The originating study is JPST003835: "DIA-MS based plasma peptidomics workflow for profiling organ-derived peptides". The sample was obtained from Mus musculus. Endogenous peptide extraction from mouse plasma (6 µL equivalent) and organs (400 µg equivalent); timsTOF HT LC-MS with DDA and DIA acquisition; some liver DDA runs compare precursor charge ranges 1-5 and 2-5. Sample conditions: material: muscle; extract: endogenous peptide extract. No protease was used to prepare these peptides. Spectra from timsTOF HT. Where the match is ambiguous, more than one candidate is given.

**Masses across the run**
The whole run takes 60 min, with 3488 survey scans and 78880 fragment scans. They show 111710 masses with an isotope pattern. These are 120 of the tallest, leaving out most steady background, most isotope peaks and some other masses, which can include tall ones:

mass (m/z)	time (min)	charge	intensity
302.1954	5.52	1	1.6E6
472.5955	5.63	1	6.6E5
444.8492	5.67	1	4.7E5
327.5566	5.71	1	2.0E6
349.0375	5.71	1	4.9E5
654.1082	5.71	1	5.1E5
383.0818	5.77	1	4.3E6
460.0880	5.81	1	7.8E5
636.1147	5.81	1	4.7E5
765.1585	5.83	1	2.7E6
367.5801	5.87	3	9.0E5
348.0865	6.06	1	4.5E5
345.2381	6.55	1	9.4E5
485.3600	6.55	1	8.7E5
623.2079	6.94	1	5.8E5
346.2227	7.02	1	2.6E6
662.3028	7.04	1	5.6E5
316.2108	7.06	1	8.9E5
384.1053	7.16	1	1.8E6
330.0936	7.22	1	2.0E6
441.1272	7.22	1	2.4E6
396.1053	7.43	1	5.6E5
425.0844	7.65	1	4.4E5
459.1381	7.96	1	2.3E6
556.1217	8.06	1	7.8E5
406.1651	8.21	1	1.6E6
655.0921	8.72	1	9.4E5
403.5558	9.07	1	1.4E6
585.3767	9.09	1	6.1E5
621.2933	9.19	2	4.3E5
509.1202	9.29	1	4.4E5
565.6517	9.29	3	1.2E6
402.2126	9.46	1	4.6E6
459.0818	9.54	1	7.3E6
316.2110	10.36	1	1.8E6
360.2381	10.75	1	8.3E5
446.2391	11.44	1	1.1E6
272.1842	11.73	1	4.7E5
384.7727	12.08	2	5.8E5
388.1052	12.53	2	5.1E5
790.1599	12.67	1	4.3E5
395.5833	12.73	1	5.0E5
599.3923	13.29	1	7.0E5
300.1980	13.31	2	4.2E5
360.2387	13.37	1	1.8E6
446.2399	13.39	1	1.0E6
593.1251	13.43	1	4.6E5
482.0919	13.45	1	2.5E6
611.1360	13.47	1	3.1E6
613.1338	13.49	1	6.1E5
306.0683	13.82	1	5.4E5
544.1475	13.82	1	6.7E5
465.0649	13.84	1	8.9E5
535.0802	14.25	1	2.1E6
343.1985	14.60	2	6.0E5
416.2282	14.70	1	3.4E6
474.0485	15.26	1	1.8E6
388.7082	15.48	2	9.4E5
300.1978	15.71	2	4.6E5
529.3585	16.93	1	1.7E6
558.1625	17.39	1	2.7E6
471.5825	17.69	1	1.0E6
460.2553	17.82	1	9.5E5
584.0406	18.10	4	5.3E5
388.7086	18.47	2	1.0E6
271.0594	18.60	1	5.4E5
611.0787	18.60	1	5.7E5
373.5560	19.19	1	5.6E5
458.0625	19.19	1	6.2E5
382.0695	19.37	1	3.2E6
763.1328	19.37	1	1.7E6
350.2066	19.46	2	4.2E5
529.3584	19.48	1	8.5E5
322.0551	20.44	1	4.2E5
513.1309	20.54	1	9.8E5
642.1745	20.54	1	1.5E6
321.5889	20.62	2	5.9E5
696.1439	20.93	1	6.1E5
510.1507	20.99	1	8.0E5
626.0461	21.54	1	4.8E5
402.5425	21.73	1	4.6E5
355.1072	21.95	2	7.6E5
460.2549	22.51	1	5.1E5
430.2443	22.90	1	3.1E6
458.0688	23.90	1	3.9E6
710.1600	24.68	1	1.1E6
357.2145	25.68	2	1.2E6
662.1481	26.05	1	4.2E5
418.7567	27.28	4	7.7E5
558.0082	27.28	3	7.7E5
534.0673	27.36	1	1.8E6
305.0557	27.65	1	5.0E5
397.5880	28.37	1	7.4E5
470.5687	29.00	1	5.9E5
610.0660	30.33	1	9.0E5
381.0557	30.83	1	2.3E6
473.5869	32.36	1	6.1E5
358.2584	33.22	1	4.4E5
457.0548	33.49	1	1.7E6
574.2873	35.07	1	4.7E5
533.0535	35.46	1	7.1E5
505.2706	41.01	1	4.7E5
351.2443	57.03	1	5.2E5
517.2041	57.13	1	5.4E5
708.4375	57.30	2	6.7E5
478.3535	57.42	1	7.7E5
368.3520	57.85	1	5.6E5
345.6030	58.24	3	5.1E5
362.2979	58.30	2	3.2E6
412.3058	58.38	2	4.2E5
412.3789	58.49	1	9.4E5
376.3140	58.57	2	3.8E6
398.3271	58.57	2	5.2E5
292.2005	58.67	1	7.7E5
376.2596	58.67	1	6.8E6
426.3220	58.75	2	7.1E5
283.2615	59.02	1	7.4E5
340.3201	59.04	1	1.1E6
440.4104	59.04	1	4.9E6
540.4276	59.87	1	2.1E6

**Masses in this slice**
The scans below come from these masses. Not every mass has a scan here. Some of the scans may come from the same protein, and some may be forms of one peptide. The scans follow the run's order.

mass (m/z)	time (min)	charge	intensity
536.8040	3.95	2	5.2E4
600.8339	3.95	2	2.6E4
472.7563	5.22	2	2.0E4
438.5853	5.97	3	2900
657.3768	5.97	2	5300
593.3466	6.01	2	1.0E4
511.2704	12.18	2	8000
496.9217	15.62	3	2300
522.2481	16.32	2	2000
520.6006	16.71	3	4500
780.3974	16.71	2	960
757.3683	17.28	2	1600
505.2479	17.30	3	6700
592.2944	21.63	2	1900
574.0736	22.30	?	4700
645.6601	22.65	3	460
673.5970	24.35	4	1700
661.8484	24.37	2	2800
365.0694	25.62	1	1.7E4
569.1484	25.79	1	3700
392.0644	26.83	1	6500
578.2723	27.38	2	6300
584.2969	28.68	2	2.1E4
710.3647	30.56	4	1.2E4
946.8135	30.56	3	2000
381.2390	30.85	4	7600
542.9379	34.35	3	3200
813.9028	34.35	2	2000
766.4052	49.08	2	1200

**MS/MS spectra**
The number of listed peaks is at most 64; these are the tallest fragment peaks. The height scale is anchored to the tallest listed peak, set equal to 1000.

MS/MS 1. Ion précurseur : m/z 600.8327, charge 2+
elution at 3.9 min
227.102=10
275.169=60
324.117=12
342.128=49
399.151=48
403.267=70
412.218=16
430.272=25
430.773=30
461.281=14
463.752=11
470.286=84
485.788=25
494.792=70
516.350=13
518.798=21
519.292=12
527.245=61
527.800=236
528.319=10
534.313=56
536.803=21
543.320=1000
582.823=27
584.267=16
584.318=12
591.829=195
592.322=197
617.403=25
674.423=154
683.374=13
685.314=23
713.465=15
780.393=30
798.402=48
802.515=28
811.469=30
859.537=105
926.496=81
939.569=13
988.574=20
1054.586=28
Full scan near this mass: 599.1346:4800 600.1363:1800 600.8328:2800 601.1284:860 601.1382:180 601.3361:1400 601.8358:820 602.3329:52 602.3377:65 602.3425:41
Assignments: 275.169 = y2+ +KQ | 403.267 = y3+ +K | 516.350 = y4+ +I | 617.403 = y5+ +T | 674.423 = y6+ +G | 802.515 = y7+ +K | 859.537 = y8+ +G | 430.272 = y8++ | 988.574 = y9+ +E | 494.792 = y9++ | 543.320 = y10++ +P | 342.128 = b3+ +DPE | 399.151 = b4+ +G | 527.245 = b5+ +K | 584.267 = b6+ +G | 685.314 = b7+ +T | 798.402 = b8+ +I | 926.496 = b9+ +K | 463.752 = b9++ | 1054.586 = b10+ +K | 527.800 = b10++ | 485.788 = y9-H2O++ | 534.313 = y10-H2O++ | 324.117 = b3-H2O+ | 780.393 = b8-H2O+ | 518.798 = b10-H2O++ | 519.292 = b10-NH3++ | 591.829 = p-H2O++ | 592.322 = p-NH3++ | 227.102 = internal-PE | 412.218 = internal-PEGK
Shortlist:
1) DPEGKGTIKKQ 99%
Protein: Myosin regulatory light chain 11 (Myl11, P97457)

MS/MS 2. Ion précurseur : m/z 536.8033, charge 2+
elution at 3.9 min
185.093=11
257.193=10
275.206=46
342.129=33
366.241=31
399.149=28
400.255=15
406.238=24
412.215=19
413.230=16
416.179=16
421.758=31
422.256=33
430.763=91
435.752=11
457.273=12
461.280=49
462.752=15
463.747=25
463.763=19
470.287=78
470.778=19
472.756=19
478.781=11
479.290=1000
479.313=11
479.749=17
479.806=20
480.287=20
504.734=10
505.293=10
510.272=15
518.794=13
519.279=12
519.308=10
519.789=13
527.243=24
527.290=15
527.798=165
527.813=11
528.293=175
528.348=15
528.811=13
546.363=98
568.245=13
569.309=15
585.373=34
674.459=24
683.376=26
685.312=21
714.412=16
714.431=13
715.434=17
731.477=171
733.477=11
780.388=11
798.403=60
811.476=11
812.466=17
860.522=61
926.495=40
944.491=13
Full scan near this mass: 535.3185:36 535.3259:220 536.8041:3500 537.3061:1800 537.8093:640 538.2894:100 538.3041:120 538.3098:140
Relative to scan 1, the neutral mass is about 128.06 Da lighter. Shared peaks include that scan's b3+, b4+, b5+, b7+, b8+, b9+ and b9++. Shifted by that mass, divided by the ion's charge: that scan's y3+ to 275.206 (y2+ here), y6+ to 546.363 (y5+ here), y7+ to 674.459 (y6+ here), y8+ to 731.477 (y7+ here), y8++ to 366.241 (y7++ here).
Assignments: 275.206 = y2+ +KK | 546.363 = y5+ +GTI | 674.459 = y6+ +K | 731.477 = y7+ +G | 366.241 = y7++ | 860.522 = y8+ +E | 430.763 = y8++ | 479.290 = y9++ +P | 342.129 = b3+ +DPE | 399.149 = b4+ +G | 527.243 = b5+ +K | 685.312 = b7+ +GT | 798.403 = b8+ +I | 926.495 = b9+ +K | 463.747 = b9++ | 528.348 = y5-H2O+ | 421.758 = y8-H2O++ | 422.256 = y8-NH3++ | 470.287 = y9-H2O++ | 470.778 = y9-NH3++ | 780.388 = b8-H2O+ | 185.093 = a2+ | 527.798 = p-H2O++ | 528.293 = p-NH3++ | 400.255 = internal-KGTI | 412.215 = internal-PEGK
Shortlist:
1) DPEGKGTIKK 99%
Protein: Myosin regulatory light chain 11 (Myl11, P97457)

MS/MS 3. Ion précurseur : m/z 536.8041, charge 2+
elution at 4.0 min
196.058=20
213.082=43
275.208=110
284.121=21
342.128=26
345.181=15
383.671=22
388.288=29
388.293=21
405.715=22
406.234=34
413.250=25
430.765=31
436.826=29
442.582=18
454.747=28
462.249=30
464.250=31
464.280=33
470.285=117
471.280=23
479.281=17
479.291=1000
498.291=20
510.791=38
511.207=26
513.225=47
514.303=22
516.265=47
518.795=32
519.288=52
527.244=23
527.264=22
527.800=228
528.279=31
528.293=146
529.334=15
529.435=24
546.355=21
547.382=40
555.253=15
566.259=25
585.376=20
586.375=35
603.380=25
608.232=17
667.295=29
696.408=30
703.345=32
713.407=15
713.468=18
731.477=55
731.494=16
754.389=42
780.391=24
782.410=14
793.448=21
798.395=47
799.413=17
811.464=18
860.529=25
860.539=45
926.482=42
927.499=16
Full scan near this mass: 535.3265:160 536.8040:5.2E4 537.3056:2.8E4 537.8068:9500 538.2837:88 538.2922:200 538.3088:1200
Same precursor as scan 2 and at about the same time. Shared peaks include that scan's b8+, b9+, y2+, y5+, y7+, y8+, y8++ and y9++.
Assignments: 275.208 = y2+ +KK | 388.293 = y3+ +I | 546.355 = y5+ +GT | 731.477 = y7+ +GK | 860.529 = y8+ +E | 430.765 = y8++ | 479.291 = y9++ +P | 342.128 = b3+ +DPE | 527.244 = b5+ +GK | 798.395 = b8+ +GTI | 926.482 = b9+ +K | 529.334 = y5-NH3+ | 713.468 = y7-H2O+ | 470.285 = y9-H2O++ | 566.259 = b6-H2O+ | 284.121 = b6-NH3++ | 667.295 = b7-H2O+ | 780.391 = b8-H2O+ | 454.747 = b9-H2O++ | 527.800 = p-H2O++ | 528.293 = p-NH3++
Shortlist:
1) DPEGKGTIKK 99%
Protein: Myosin regulatory light chain 11 (Myl11, P97457)

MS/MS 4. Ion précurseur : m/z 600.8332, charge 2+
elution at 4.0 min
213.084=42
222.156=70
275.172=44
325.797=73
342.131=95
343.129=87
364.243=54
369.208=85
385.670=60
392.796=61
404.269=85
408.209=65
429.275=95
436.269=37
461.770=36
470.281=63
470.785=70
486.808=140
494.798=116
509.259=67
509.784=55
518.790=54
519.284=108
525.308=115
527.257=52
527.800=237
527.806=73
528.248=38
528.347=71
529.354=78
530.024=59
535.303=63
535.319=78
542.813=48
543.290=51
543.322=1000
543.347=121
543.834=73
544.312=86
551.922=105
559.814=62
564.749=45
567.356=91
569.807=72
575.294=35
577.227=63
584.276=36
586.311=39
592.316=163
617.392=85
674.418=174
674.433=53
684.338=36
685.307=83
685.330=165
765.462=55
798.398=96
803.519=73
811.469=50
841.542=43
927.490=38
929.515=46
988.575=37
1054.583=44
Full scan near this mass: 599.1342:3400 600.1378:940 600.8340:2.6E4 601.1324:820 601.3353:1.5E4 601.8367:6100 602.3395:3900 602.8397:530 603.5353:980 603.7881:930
Same precursor as scan 1 and at about the same time. The peaks in common include scan 1's b10+, b10++, y2+, y5+, y6+, y9+, y9++ and y10++.
Assignments: 275.172 = y2+ +KQ | 617.392 = y5+ +TIK | 674.418 = y6+ +G | 988.575 = y9+ +EGK | 494.798 = y9++ | 543.322 = y10++ +P | 213.084 = b2+ +DP | 342.131 = b3+ +E | 584.276 = b6+ +GKG | 685.307 = b7+ +T | 798.398 = b8+ +I | 1054.583 = b10+ +KK | 527.800 = b10++ | 841.542 = y8-H2O+ | 518.790 = b10-H2O++ | 519.284 = b10-NH3++ | 592.316 = p-NH3++
Shortlist:
1) DPEGKGTIKKQ 99%
Protein: Myosin regulatory light chain 11 (Myl11, P97457)

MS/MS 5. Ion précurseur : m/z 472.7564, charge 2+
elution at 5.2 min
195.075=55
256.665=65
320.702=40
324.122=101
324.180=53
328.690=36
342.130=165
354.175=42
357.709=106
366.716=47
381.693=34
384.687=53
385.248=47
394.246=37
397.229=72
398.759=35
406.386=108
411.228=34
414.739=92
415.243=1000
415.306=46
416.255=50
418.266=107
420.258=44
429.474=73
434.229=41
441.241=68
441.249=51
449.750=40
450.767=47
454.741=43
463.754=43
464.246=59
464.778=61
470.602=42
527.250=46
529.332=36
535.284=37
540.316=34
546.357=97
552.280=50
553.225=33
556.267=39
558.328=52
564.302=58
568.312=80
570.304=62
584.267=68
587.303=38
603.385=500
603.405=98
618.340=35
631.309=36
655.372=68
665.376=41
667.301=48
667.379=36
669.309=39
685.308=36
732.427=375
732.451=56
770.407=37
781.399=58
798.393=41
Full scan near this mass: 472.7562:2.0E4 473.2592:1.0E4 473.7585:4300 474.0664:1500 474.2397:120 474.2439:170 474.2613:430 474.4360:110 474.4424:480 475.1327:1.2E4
Relative to scan 2, this peptide measures about 128.09 Da lighter. Recurring here: that scan's b3+, b5+, b7+ and b8+. Shifted by that mass, divided by the ion's charge: scan 2's y5+ to 418.266 (y4+ here), y6+ to 546.357 (y5+ here), y7+ to 603.385 (y6+ here), y8+ to 732.427 (y7+ here), y8++ to 366.716 (y7++ here).
Assignments: 418.266 = y4+ | 546.357 = y5+ +K | 603.385 = y6+ +G | 732.427 = y7+ +E | 366.716 = y7++ | 415.243 = y8++ +P | 342.130 = b3+ +DPE | 527.250 = b5+ +GK | 584.267 = b6+ +G | 685.308 = b7+ +T | 798.393 = b8+ +I | 529.332 = y5-NH3+ | 357.709 = y7-H2O++ | 195.075 = b2-H2O+ | 324.122 = b3-H2O+ | 667.301 = b7-H2O+ | 770.407 = a8+ | 463.754 = p-H2O++ | 464.246 = p-NH3++
Shortlist:
1) DPEGKGTIK 99%
Protein: Myosin regulatory light chain 11 (Myl11, P97457)

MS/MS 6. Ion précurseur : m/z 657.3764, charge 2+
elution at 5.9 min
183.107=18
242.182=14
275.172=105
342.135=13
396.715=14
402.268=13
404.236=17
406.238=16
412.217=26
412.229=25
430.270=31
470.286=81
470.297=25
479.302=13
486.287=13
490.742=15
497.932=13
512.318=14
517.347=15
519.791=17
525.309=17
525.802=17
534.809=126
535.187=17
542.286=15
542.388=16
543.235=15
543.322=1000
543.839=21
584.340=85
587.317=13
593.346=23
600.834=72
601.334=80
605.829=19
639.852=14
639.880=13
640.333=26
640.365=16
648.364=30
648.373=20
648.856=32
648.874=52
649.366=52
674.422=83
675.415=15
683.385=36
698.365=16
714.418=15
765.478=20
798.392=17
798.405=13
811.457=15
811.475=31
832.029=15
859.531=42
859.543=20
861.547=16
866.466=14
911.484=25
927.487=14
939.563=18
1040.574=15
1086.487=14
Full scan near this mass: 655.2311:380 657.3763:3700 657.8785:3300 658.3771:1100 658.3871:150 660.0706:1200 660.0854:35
Against scan 4, the neutral mass is about 113.09 Da heavier. The peaks in common include that scan's y2+, y6+ and y10++. Moved by the same mass, divided by the ion's charge: that scan's b7+ to 798.405 (b8+ here), b8+ to 911.484 (b9+ here), b10++ to 584.340 (b11++ here).
Assignments: 275.172 = y2+ +KQ | 674.422 = y6+ | 859.531 = y8+ +GK | 430.270 = y8++ | 543.322 = y10++ +PE | 600.834 = y11++ +D | 640.333 = b6+ | 798.405 = b8+ +GT | 911.484 = b9+ +I | 584.340 = b11++ +KK | 486.287 = y9-NH3++ | 534.809 = y10-NH3++ | 648.373 = p-H2O++ | 648.856 = p-NH3++ | 412.217 = internal-PEGK | 601.334 = y11++ isotope
Shortlist:
1) LDPEGKGTIKKQ 99%
Protein: Myosin regulatory light chain 11 (Myl11, P97457)

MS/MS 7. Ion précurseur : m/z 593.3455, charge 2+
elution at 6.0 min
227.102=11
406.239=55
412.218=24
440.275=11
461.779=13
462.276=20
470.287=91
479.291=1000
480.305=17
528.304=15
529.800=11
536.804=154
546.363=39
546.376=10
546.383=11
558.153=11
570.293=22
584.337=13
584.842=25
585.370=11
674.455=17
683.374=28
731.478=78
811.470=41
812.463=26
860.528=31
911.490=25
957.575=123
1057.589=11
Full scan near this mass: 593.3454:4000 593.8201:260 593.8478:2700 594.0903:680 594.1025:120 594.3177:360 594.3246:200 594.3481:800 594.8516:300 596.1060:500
Relative to scan 3, this peptide measures about 113.08 Da heavier. The peaks in common include that scan's y5+, y7+, y8+ and y9++. Moved by the same mass: that scan's b8+ to 911.490 (b9+ here).
Assignments: 546.363 = y5+ | 674.455 = y6+ +K | 731.478 = y7+ +G | 860.528 = y8+ +E | 957.575 = y9+ +P | 479.291 = y9++ | 536.804 = y10++ +D | 911.490 = b9+ | 470.287 = y9-H2O++ | 584.337 = p-H2O++ | 227.102 = internal-PE | 412.218 = internal-PEGK | 570.293 = internal-PEGKGT
Shortlist:
1) LDPEGKGTIKK 99%
Protein: Myosin regulatory light chain 11 (Myl11, P97457)

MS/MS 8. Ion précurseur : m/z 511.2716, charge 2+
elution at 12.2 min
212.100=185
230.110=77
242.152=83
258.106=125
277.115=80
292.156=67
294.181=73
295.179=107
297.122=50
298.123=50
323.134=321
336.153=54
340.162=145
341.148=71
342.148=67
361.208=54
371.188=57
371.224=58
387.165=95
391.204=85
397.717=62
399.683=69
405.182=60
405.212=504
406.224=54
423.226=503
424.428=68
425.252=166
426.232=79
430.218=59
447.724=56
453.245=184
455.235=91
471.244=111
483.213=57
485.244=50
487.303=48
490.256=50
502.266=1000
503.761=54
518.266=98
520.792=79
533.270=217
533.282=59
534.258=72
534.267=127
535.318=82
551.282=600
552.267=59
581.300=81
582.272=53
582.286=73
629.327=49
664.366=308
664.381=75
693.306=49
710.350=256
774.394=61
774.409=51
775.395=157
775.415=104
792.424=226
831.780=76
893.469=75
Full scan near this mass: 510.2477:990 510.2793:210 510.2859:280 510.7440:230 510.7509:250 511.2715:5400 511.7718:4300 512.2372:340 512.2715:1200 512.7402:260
Assignments: 294.181 = y2+ +FK | 423.226 = y3+ +E | 551.282 = y4+ +Q | 664.366 = y5+ +I | 792.424 = y6+ +Q | 893.469 = y7+ +T | 230.110 = b2+ +QT | 405.212 = y3-H2O+ | 533.270 = y4-H2O+ | 534.258 = y4-NH3+ | 774.409 = y6-H2O+ | 775.395 = y6-NH3+ | 212.100 = b2-H2O+ | 340.162 = b3-H2O+ | 341.148 = b3-NH3+ | 453.245 = b4-H2O+ | 581.300 = b5-H2O+ | 582.286 = b5-NH3+ | 710.350 = b6-H2O+ | 502.266 = p-H2O++ | 242.152 = internal-QI | 258.106 = internal-QE | 277.115 = internal-EF
Shortlist:
1) QTQIQEFK 99%
Protein: Myosin regulatory light chain 11 (Myl11, P97457) (or a close relative)

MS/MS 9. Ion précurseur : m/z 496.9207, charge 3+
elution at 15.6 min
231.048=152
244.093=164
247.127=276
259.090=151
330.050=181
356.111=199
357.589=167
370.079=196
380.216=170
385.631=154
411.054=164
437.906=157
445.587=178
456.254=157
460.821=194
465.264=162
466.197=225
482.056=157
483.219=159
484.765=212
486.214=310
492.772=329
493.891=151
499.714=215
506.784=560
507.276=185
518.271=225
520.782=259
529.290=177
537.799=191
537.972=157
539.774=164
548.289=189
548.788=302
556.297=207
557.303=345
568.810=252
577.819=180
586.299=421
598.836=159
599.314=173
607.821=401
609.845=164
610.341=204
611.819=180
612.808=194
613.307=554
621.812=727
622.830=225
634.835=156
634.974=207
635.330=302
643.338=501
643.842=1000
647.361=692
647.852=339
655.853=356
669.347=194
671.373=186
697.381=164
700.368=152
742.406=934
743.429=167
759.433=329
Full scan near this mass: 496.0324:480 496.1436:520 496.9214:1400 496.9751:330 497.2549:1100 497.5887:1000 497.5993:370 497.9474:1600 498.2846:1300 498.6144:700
Assignments: 247.127 = y2+ +LD | 643.842 = y11++ | 529.290 = b5+ | 643.338 = b6+ +N | 742.406 = b7+ +V | 492.772 = b9++ +KN | 557.303 = b10++ +E | 621.812 = b11++ +E | 634.835 = y11-H2O++ | 635.330 = y11-NH3++ | 548.289 = b10-H2O++ | 548.788 = b10-NH3++ | 612.808 = b11-H2O++ | 613.307 = b11-NH3++ | 669.347 = b12-H2O++ | 456.254 = internal-NVKN
Shortlist:
1) AMGRLNVKNEELD 99%
Protein: Myosin regulatory light chain 11 (Myl11, P97457)

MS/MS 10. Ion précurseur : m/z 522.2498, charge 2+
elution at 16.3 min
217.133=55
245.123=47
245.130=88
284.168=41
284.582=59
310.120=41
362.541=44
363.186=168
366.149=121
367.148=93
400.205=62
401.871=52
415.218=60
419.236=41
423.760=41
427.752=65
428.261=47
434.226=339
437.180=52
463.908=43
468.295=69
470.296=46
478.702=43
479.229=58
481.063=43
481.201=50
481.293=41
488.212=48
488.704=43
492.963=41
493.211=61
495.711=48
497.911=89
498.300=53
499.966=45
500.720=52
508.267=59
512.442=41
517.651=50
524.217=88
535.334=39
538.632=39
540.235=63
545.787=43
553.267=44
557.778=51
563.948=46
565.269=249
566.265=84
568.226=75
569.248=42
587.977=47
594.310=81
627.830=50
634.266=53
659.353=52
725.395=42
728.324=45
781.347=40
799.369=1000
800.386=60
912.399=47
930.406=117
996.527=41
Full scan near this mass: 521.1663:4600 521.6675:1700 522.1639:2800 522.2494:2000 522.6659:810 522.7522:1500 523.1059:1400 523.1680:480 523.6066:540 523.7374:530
Assignments: 363.186 = y3+ +SKE | 434.226 = y4+ +A | 565.269 = y5+ +M | 728.324 = y6+ +Y | 799.369 = y7+ +A | 930.406 = y8+ +M | 245.130 = b2+ +LM | 479.229 = b4+ +AY | 781.347 = y7-H2O+ | 912.399 = y8-H2O+ | 217.133 = a2+ | 366.149 = internal-MAY
Shortlist:
1) LMAYMASKE 99%
Protein: Glyceraldehyde-3-phosphate dehydrogenase (Gapdh, P16858)

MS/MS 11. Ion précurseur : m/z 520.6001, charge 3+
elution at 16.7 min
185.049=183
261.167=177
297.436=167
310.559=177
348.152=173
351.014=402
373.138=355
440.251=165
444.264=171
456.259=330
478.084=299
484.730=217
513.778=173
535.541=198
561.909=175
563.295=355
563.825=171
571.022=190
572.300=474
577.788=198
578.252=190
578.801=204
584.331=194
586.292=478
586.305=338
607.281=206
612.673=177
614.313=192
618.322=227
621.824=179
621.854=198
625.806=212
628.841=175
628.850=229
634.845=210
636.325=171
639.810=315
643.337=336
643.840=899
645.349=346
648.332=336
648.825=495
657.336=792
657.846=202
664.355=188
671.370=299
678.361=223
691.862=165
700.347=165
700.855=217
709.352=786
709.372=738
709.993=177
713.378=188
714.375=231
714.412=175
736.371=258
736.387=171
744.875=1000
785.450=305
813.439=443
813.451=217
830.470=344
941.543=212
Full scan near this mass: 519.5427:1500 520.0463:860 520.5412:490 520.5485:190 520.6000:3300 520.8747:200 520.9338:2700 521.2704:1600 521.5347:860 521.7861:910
Relative to scan 9, this peptide measures about 71.04 Da heavier. The peaks in common include that scan's y11++. Moved by the same mass, divided by the ion's charge: that scan's b6+ to 714.375 (b7+ here), b7+ to 813.439 (b8+ here), b11++ to 657.336 (b12++ here).
Assignments: 643.840 = y11++ | 709.352 = y12++ +M | 744.875 = y13++ +A | 714.375 = b7+ | 813.439 = b8+ +V | 941.543 = b9+ +K | 657.336 = b12++ +NEE | 634.845 = y11-H2O++ | 700.347 = y12-H2O++ | 700.855 = y12-NH3++ | 736.371 = y13-NH3++ | 648.332 = b12-H2O++ | 648.825 = b12-NH3++ | 785.450 = a8+ | 373.138 = internal-NEE | 456.259 = internal-NVKN
Shortlist:
1) AAMGRLNVKNEELD 99%
Protein: Myosin regulatory light chain 11 (Myl11, P97457)

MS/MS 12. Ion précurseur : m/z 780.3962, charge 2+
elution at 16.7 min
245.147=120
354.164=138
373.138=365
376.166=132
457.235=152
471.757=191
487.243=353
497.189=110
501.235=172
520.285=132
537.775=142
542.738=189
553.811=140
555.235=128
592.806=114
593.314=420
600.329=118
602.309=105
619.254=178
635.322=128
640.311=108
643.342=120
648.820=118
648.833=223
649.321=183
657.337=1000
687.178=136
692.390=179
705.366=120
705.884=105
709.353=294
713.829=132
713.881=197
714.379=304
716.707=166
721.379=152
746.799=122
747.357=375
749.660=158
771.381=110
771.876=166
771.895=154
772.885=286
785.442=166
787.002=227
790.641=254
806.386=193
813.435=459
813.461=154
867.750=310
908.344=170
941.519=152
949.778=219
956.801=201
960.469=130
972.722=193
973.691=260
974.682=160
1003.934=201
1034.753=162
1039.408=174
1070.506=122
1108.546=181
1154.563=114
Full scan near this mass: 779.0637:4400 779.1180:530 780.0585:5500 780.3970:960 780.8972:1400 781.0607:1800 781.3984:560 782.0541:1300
Same neutral mass as scan 11, in a different charge state and at about the same time. The peaks in common include scan 11's b7+, b8+, b12++ and y12++.
Assignments: 376.166 = y3+ +ELD | 619.254 = y5+ +NE | 747.357 = y6+ +K | 960.469 = y8+ +NV | 709.353 = y12++ | 487.243 = b5+ | 600.329 = b6+ +L | 714.379 = b7+ +N | 813.435 = b8+ +V | 941.519 = b9+ +K | 592.806 = b11++ +NE | 657.337 = b12++ +E | 713.881 = b13++ +L | 635.322 = y11-NH3++ | 648.820 = b12-NH3++ | 705.366 = b13-NH3++ | 785.442 = a8+ | 771.381 = p-H2O++ | 771.876 = p-NH3++ | 649.321 = b12-NH3++ isotope
Shortlist:
1) AAMGRLNVKNEELD 99%
Protein: Myosin regulatory light chain 11 (Myl11, P97457)

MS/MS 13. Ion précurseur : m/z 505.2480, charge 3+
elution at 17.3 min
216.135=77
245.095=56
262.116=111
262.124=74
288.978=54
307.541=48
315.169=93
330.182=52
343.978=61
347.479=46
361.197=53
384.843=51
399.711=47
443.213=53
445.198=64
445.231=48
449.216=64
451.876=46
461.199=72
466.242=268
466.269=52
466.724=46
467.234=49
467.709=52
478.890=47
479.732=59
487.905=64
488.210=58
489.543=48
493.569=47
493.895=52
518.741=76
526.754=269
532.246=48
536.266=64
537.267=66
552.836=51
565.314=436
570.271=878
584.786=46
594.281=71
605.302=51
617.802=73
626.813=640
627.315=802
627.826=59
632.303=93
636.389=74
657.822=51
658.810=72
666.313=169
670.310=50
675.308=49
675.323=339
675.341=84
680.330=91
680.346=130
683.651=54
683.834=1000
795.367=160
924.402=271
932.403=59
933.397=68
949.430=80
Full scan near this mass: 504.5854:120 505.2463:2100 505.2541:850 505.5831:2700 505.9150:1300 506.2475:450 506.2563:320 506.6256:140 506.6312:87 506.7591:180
Assignments: 466.242 = y3+ +RQY | 565.314 = y4+ +V | 680.330 = y5+ +D | 795.367 = y6+ +D | 924.402 = y7+ +E | 526.754 = y8++ +K | 570.271 = y9++ +S | 626.813 = y10++ +L | 683.834 = y11++ +N | 262.116 = b2+ +FN | 949.430 = b8+ | 449.216 = y3-NH3+ | 617.802 = y10-H2O++ | 675.323 = y11-NH3++ | 245.095 = b2-NH3+ | 932.403 = b8-NH3+ | 594.281 = b10-NH3++ | 657.822 = b11-H2O++ | 216.135 = internal-SK | 315.169 = internal-NLS | 627.315 = y10++ isotope
Shortlist:
1) FNLSKEDDVRQY 99%
Protein: Small ribosomal subunit protein eS6 (Rps6, P62754)

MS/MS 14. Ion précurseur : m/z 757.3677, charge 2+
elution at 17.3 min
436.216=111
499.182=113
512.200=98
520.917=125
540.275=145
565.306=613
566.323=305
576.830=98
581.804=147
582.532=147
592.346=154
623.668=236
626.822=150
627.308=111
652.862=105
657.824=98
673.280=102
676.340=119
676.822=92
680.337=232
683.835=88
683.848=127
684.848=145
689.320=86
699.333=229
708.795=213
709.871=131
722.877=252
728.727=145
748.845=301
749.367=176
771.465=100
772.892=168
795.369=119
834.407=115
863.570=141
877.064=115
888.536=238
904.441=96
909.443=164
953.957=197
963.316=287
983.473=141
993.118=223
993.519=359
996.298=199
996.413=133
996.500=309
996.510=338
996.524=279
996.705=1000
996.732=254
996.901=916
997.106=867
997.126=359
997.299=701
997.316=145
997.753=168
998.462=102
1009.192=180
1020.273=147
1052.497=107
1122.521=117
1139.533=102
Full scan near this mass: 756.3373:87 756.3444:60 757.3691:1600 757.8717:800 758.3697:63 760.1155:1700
The same neutral mass as scan 13, in a different charge state and at about the same time. The peaks in common include that scan's y4+, y5+, y6+, y10++ and y11++.
Assignments: 565.306 = y4+ | 680.337 = y5+ +D | 795.369 = y6+ +D | 1052.497 = y8+ +KE | 1139.533 = y9+ +S | 626.822 = y10++ +L | 683.835 = y11++ +N | 834.407 = b7+ | 1122.521 = y9-NH3+ | 657.824 = b11-H2O++ | 748.845 = p-NH3++
Shortlist:
1) FNLSKEDDVRQY 90%
Protein: Small ribosomal subunit protein eS6 (Rps6, P62754)

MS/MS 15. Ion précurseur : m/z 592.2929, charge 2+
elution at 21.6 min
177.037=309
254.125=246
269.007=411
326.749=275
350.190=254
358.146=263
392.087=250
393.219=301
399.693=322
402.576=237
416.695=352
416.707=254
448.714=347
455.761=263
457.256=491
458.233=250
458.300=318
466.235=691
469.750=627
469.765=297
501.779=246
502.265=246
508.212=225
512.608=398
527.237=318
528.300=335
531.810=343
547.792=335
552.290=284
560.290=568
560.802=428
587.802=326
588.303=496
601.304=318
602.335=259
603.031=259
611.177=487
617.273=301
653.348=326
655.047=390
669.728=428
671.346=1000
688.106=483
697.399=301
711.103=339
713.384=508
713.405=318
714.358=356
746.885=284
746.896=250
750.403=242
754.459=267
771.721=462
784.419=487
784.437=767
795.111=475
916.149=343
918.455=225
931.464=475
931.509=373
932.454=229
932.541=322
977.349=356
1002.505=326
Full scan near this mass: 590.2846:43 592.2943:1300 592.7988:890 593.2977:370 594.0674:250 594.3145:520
Assignments: 457.256 = b4+ | 671.346 = b6+ +VD | 784.437 = b7+ +L | 931.464 = b8+ +M(+15.99) | 466.235 = b8++ | 1002.505 = b9+ +A | 653.348 = b6-H2O+ | 560.290 = p-CH4SO++
Shortlist:
1) SNRVVDLM(+15.99)AY 98%
Protein: Glyceraldehyde-3-phosphate dehydrogenase (Gapdh, P16858)

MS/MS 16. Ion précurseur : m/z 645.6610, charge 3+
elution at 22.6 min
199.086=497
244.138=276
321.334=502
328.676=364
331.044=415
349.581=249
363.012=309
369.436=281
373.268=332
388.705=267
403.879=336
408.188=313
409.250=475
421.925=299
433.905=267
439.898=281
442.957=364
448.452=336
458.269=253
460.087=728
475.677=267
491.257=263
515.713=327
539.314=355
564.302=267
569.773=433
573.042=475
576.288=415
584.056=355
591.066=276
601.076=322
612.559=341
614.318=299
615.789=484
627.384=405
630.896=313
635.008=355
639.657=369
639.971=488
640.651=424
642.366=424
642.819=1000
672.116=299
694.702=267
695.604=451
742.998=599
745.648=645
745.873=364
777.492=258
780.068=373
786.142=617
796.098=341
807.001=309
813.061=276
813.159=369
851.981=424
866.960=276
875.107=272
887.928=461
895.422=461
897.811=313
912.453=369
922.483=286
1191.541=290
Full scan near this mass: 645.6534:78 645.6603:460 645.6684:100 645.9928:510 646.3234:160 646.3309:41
Assignments: 895.422 = y7+ | 569.773 = y9++ +DK | 912.453 = b8+ | 642.819 = b11++ +KED | 576.288 = b10-H2O++ | 639.657 = p-H2O+++ | 639.971 = p-NH3+++
Shortlist:
1) QNRDGIIDKEDLRDTF 40%
Protein: Myosin regulatory light chain 11 (Myl11, P97457), if the peptide is right

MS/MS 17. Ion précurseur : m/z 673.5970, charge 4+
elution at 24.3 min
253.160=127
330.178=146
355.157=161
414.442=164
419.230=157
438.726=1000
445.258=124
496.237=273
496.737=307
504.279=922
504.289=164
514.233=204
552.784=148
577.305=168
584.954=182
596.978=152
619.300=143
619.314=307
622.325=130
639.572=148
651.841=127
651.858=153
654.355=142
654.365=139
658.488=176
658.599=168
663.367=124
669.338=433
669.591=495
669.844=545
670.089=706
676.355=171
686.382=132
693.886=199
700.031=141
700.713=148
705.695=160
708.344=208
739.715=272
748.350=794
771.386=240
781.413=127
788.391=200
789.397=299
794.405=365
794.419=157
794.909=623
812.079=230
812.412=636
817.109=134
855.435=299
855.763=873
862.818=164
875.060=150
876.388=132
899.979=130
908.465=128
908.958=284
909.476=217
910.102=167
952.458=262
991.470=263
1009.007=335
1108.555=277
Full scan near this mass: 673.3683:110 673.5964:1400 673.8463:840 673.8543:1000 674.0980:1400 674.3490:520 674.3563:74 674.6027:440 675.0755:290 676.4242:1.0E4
Assignments: 504.279 = y4+ | 619.300 = y5+ +D | 748.350 = y6+ +E | 438.726 = y7++ +K | 991.470 = y8+ +D | 496.237 = y8++ | 552.784 = y9++ +I | 705.695 = y18+++ | 1108.555 = y19++ +T | 788.391 = y20+++ +F | 812.079 = y21+++ +A | 577.305 = b5+ | 676.355 = b6+ +V | 651.841 = b11++ | 794.405 = b14++ +DGI | 908.465 = b16++ +ID | 330.178 = b6-NH3++ | 669.338 = p-NH3++++ | 419.230 = internal-AFTV | 496.737 = y8++ isotope | 669.591 = p-NH3++++ isotope | 669.844 = p-NH3++++ 2nd isotope | 670.089 = p-NH3++++ 3rd isotope | 794.909 = b14++ isotope | 812.412 = y21+++ isotope
Shortlist:
1) KEAFTVIDQNRDGIIDKEDLRDT 99%
Protein: Myosin regulatory light chain 11 (Myl11, P97457)

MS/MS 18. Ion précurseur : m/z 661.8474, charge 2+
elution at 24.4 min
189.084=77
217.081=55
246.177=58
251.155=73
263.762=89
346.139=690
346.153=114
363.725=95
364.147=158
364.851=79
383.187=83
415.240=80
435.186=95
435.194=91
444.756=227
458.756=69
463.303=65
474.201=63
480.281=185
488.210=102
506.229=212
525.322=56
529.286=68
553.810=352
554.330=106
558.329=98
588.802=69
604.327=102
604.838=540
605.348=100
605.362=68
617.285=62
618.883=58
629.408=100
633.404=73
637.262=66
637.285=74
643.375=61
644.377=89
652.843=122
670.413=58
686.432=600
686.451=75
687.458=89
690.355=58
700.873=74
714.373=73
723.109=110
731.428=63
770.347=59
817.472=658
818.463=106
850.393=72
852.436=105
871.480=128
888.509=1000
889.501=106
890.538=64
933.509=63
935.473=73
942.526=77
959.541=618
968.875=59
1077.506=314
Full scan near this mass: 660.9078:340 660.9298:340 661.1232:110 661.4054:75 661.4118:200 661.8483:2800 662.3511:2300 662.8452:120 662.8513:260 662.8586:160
Assignments: 246.177 = y2+ +VK | 629.408 = y5+ +RLN | 686.432 = y6+ +G | 817.472 = y7+ +M | 888.509 = y8+ +A | 444.756 = y8++ | 959.541 = y9+ +A | 480.281 = y9++ | 553.810 = y10++ +F | 604.327 = y11++ +T | 217.081 = b2+ +DT | 364.147 = b3+ +F | 435.186 = b4+ +A | 506.229 = b5+ +A | 637.262 = b6+ +M | 850.393 = b8+ +GR | 1077.506 = b10+ +LN | 588.802 = b11++ +V | 871.480 = y8-NH3+ | 942.526 = y9-NH3+ | 346.139 = b3-H2O+ | 488.210 = b5-H2O+ | 189.084 = a2+ | 652.843 = p-H2O++
Shortlist:
1) DTFAAMGRLNVK 99%
Protein: Myosin regulatory light chain 11 (Myl11, P97457)

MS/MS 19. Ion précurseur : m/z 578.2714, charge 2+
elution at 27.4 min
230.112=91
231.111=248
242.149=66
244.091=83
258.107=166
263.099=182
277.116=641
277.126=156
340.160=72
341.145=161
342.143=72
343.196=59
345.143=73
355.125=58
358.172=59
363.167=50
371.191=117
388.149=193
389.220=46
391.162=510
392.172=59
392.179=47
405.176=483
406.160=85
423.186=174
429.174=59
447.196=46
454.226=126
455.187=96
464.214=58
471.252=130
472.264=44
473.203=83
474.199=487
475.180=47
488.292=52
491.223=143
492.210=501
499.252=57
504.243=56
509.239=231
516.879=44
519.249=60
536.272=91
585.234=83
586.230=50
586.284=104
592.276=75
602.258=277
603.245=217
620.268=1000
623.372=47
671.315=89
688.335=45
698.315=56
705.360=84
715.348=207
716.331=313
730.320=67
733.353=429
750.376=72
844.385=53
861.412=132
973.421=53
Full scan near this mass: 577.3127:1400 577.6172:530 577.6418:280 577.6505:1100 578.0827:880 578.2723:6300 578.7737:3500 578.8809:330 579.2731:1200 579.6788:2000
Assignments: 423.186 = y3+ +QEF | 536.272 = y4+ +I | 391.162 = b3+ +FDQ | 492.210 = b4+ +T | 620.268 = b5+ +Q | 733.353 = b6+ +I | 861.412 = b7+ +Q | 277.116 = y2-H2O+ | 405.176 = y3-H2O+ | 406.160 = y3-NH3+ | 519.249 = y4-NH3+ | 474.199 = b4-H2O+ | 475.180 = b4-NH3+ | 602.258 = b5-H2O+ | 603.245 = b5-NH3+ | 715.348 = b6-H2O+ | 716.331 = b6-NH3+ | 844.385 = b7-NH3+ | 973.421 = b8-NH3+ | 363.167 = a3+ | 464.214 = a4+ | 592.276 = a5+ | 705.360 = a6+ | 230.112 = internal-QT | 242.149 = internal-QI | 258.107 = internal-QE | 340.160 = internal-QTQ-H2O | 343.196 = internal-TQI | 345.143 = internal-DQT | 358.172 = internal-QTQ | 371.191 = internal-IQE | 473.203 = internal-DQTQ | 499.252 = internal-QIQE
Shortlist:
1) FDQTQIQEF 98%
Protein: Myosin regulatory light chain 11 (Myl11, P97457)

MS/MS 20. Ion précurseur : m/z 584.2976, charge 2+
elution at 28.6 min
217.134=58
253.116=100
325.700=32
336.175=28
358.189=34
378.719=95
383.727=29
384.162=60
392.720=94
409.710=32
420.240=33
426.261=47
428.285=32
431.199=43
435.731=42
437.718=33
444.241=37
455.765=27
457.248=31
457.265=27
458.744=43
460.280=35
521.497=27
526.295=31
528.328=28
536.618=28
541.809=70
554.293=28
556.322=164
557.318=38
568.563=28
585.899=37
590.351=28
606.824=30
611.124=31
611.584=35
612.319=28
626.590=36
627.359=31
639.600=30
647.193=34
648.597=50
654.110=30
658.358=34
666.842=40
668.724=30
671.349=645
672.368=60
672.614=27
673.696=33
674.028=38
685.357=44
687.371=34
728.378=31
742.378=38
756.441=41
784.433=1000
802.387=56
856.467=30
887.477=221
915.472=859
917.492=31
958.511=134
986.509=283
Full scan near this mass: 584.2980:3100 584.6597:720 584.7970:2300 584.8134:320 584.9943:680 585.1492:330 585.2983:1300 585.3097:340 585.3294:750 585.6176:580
Relative to scan 15, the neutral mass is about 15.99 Da lighter. The peaks in common include that scan's b4+, b6+ and b7+. Shifted by that mass: scan 15's b8+ to 915.472, b9+ to 986.509.
Assignments: 253.116 = y2+ +AY | 384.162 = y3+ +M | 457.248 = b4+ | 556.322 = b5+ +V | 671.349 = b6+ +D | 336.175 = b6++ | 784.433 = b7+ +L | 392.720 = b7++ | 915.472 = b8+ +M | 986.509 = b9+ +A | 528.328 = a5+ | 756.441 = a7+ | 887.477 = a8+ | 958.511 = a9+ | 431.199 = internal-DLMA
Shortlist:
1) SNRVVDLMAY 99%
Protein: Glyceraldehyde-3-phosphate dehydrogenase (Gapdh, P16858)

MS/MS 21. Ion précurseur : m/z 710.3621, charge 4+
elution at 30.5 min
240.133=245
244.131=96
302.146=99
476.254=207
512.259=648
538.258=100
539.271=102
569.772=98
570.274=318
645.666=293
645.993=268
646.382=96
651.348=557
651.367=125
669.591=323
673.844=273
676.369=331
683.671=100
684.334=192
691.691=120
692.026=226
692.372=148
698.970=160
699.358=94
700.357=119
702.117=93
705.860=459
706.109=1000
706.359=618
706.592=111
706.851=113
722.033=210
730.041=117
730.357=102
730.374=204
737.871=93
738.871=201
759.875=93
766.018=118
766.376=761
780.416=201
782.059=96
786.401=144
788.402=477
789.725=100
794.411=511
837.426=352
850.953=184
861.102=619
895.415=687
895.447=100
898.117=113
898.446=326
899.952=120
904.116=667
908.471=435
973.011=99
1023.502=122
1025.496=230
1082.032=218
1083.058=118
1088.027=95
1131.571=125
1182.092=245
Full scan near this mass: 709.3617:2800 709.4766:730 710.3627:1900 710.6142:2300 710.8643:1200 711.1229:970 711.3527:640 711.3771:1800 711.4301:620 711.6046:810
Compared with scan 17, this peptide measures about 147.06 Da heavier. The peaks in common include that scan's b6+, b14++ and b16++. Moved by the same mass, divided by the ion's charge: scan 17's y4+ to 651.348 (y5+ here), y5+ to 766.376 (y6+ here), y6+ to 895.415 (y7+ here), y7++ to 512.259 (y8++ here), y8++ to 569.772 (y9++ here).
Assignments: 538.258 = y4+ | 651.348 = y5+ +L | 766.376 = y6+ +D | 895.415 = y7+ +E | 1023.502 = y8+ +K | 512.259 = y8++ | 569.772 = y9++ +D | 645.666 = y16+++ | 1025.496 = y17++ +D | 1082.032 = y18++ +I | 1131.571 = y19++ +V | 1182.092 = y20++ +T | 788.402 = y20+++ | 837.426 = y21+++ +F | 861.102 = y22+++ +A | 904.116 = y23+++ +E | 476.254 = b4+ | 676.369 = b6+ +TV | 737.871 = b13++ | 794.411 = b14++ +I | 850.953 = b15++ +I | 908.471 = b16++ +D | 691.691 = b18+++ +KE | 730.041 = b19+++ +D | 673.844 = y11-H2O++ | 759.875 = y13-H2O++ | 895.447 = y15-NH3++ | 240.133 = b2-H2O+ | 700.357 = b12-H2O++ | 899.952 = b16-NH3++ | 705.860 = p-H2O++++ | 706.109 = p-NH3++++ | 244.131 = internal-DK | 692.026 = b18+++ isotope | 706.359 = p-NH3++++ isotope | 730.374 = b19+++ isotope
Shortlist:
1) KEAFTVIDQNRDGIIDKEDLRDTF 99%
Protein: Myosin regulatory light chain 11 (Myl11, P97457)

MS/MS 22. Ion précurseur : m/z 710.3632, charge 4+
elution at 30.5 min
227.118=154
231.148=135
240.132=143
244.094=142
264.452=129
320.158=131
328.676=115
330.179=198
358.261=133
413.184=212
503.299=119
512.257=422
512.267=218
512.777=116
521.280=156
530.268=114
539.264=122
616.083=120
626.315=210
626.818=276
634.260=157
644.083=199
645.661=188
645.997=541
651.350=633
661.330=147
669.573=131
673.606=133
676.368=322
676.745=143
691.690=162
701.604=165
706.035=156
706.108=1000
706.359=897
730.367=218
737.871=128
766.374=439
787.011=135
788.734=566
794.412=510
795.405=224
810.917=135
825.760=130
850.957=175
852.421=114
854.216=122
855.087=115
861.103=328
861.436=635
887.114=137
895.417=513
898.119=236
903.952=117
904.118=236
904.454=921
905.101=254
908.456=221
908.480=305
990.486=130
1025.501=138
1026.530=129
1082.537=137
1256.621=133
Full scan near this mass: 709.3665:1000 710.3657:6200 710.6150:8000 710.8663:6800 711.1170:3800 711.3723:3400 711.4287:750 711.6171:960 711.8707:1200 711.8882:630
The same precursor as scan 21 and at about the same time. Recurring here: that scan's y5+, y6+, y7+, y8++, y16+++, y17++, y22+++ and y23+++.
Assignments: 651.350 = y5+ | 766.374 = y6+ +D | 895.417 = y7+ +E | 512.257 = y8++ +K | 626.315 = y10++ +ID | 903.952 = y15++ | 645.661 = y16+++ +Q | 1025.501 = y17++ +D | 861.103 = y22+++ | 904.118 = y23+++ +E | 676.368 = b6+ | 737.871 = b13++ | 794.412 = b14++ +I | 850.957 = b15++ +I | 908.456 = b16++ +D | 691.690 = b18+++ +KE | 240.132 = b2-H2O+ | 330.179 = b6-NH3++ | 706.108 = p-NH3++++ | 626.818 = y10++ isotope | 706.359 = p-NH3++++ isotope | 861.436 = y22+++ isotope
Shortlist:
1) KEAFTVIDQNRDGIIDKEDLRDTF 99%
Protein: Myosin regulatory light chain 11 (Myl11, P97457)

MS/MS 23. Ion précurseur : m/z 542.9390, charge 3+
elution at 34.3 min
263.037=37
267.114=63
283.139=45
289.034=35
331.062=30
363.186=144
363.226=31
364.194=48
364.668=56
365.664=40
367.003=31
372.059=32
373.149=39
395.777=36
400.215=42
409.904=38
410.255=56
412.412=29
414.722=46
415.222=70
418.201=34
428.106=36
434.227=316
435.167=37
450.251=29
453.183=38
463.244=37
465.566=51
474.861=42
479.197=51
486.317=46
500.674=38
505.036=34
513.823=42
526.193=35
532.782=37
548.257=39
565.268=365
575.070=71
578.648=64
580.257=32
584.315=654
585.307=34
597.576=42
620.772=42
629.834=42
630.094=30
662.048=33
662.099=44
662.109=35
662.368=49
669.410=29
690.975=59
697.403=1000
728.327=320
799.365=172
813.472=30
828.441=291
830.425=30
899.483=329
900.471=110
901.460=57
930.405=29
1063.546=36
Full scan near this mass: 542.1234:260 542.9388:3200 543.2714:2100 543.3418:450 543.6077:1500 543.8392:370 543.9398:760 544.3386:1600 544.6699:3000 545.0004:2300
Relative to scan 10, the neutral mass is about 583.31 Da heavier. Shared peaks include that scan's y3+, y4+, y5+, y6+, y7+ and y8+. Moved by the same mass: that scan's b2+ to 828.441 (b7+ here).
Assignments: 363.186 = y3+ +SKE | 434.227 = y4+ +A | 565.268 = y5+ +M | 283.139 = y5++ | 728.327 = y6+ +Y | 364.668 = y6++ | 799.365 = y7+ +A | 930.405 = y8+ +M | 584.315 = b5+ | 697.403 = b6+ +L | 828.441 = b7+ +M | 414.722 = b7++ | 899.483 = b8+ +A | 450.251 = b8++ | 620.772 = y11-NH3++ | 669.410 = a6+ | 453.183 = internal-YMAS
Shortlist:
1) NRVVDLMAYMASKE 99%
Protein: Glyceraldehyde-3-phosphate dehydrogenase (Gapdh, P16858)

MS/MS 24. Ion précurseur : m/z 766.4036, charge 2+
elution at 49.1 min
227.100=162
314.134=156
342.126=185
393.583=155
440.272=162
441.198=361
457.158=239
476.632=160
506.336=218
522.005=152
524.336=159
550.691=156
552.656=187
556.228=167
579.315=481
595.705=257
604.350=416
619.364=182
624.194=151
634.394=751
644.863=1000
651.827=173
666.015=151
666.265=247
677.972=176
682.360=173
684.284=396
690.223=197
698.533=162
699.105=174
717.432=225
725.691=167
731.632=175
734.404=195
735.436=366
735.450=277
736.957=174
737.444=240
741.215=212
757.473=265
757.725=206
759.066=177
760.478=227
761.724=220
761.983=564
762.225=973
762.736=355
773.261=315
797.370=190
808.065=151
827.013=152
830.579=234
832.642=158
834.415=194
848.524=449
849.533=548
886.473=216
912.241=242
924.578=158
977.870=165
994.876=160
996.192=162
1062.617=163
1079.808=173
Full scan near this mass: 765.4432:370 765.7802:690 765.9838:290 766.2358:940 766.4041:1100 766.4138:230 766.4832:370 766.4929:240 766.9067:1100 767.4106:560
Assignments: 506.336 = y4+ | 634.394 = y6+ +GA | 735.436 = y7+ +T | 848.524 = y8+ +I | 1062.617 = y10+ +DV | 644.863 = y12++ +PE | 684.284 = b7+ | 797.370 = b8+ +I | 717.432 = y7-H2O+ | 441.198 = internal-PEDV | 457.158 = internal-DPED
Shortlist:
1) GADPEDVITGAFKVL 90%
Protein: Myosin regulatory light chain 11 (Myl11, P97457)

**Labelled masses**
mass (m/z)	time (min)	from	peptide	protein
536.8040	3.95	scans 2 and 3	DPEGKGTIKK	Myl11
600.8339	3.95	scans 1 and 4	DPEGKGTIKKQ	Myl11
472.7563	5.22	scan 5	DPEGKGTIK	Myl11
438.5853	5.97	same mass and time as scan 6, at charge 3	LDPEGKGTIKKQ	Myl11
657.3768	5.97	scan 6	LDPEGKGTIKKQ	Myl11
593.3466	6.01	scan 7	LDPEGKGTIKK	Myl11
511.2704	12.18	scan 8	QTQIQEFK	Myl11 (or a close relative)
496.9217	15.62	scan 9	AMGRLNVKNEELD	Myl11
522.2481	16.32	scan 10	LMAYMASKE	Gapdh
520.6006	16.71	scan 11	AAMGRLNVKNEELD	Myl11
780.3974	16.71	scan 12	AAMGRLNVKNEELD	Myl11
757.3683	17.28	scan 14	FNLSKEDDVRQY	Rps6
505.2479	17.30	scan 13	FNLSKEDDVRQY	Rps6
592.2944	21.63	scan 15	SNRVVDLM(+15.99)AY	Gapdh
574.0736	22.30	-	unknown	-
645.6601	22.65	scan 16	QNRDGIIDKEDLRDTF (only a guess)	Myl11, if the peptide is right
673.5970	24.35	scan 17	KEAFTVIDQNRDGIIDKEDLRDT	Myl11
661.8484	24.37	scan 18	DTFAAMGRLNVK	Myl11
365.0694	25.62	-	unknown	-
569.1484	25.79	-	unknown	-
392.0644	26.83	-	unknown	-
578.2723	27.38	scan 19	FDQTQIQEF	Myl11
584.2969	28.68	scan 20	SNRVVDLMAY	Gapdh
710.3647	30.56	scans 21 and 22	KEAFTVIDQNRDGIIDKEDLRDTF	Myl11
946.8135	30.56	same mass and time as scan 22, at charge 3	KEAFTVIDQNRDGIIDKEDLRDTF	Myl11
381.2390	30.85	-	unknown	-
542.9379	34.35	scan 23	NRVVDLMAYMASKE	Gapdh
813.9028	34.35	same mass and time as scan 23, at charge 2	NRVVDLMAYMASKE	Gapdh
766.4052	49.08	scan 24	GADPEDVITGAFKVL	Myl11

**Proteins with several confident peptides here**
- Scans 1, 2, 3, 4, 5, 6, 7, 8, 9, 11, 12, 17, 18, 19, 21, 22 and 24: 13 peptides of Myosin regulatory light chain 11 (Myl11, P97457). These scans cover residues 22-68 and 93-118 of its 169 residues. 1 of the peptides could also come from a close relative. Scan 16 may belong here too.
- Scans 10, 15, 20 and 23: 3 peptides of Glyceraldehyde-3-phosphate dehydrogenase (Gapdh, P16858). These scans cover residues 319-333 of its 333 residues.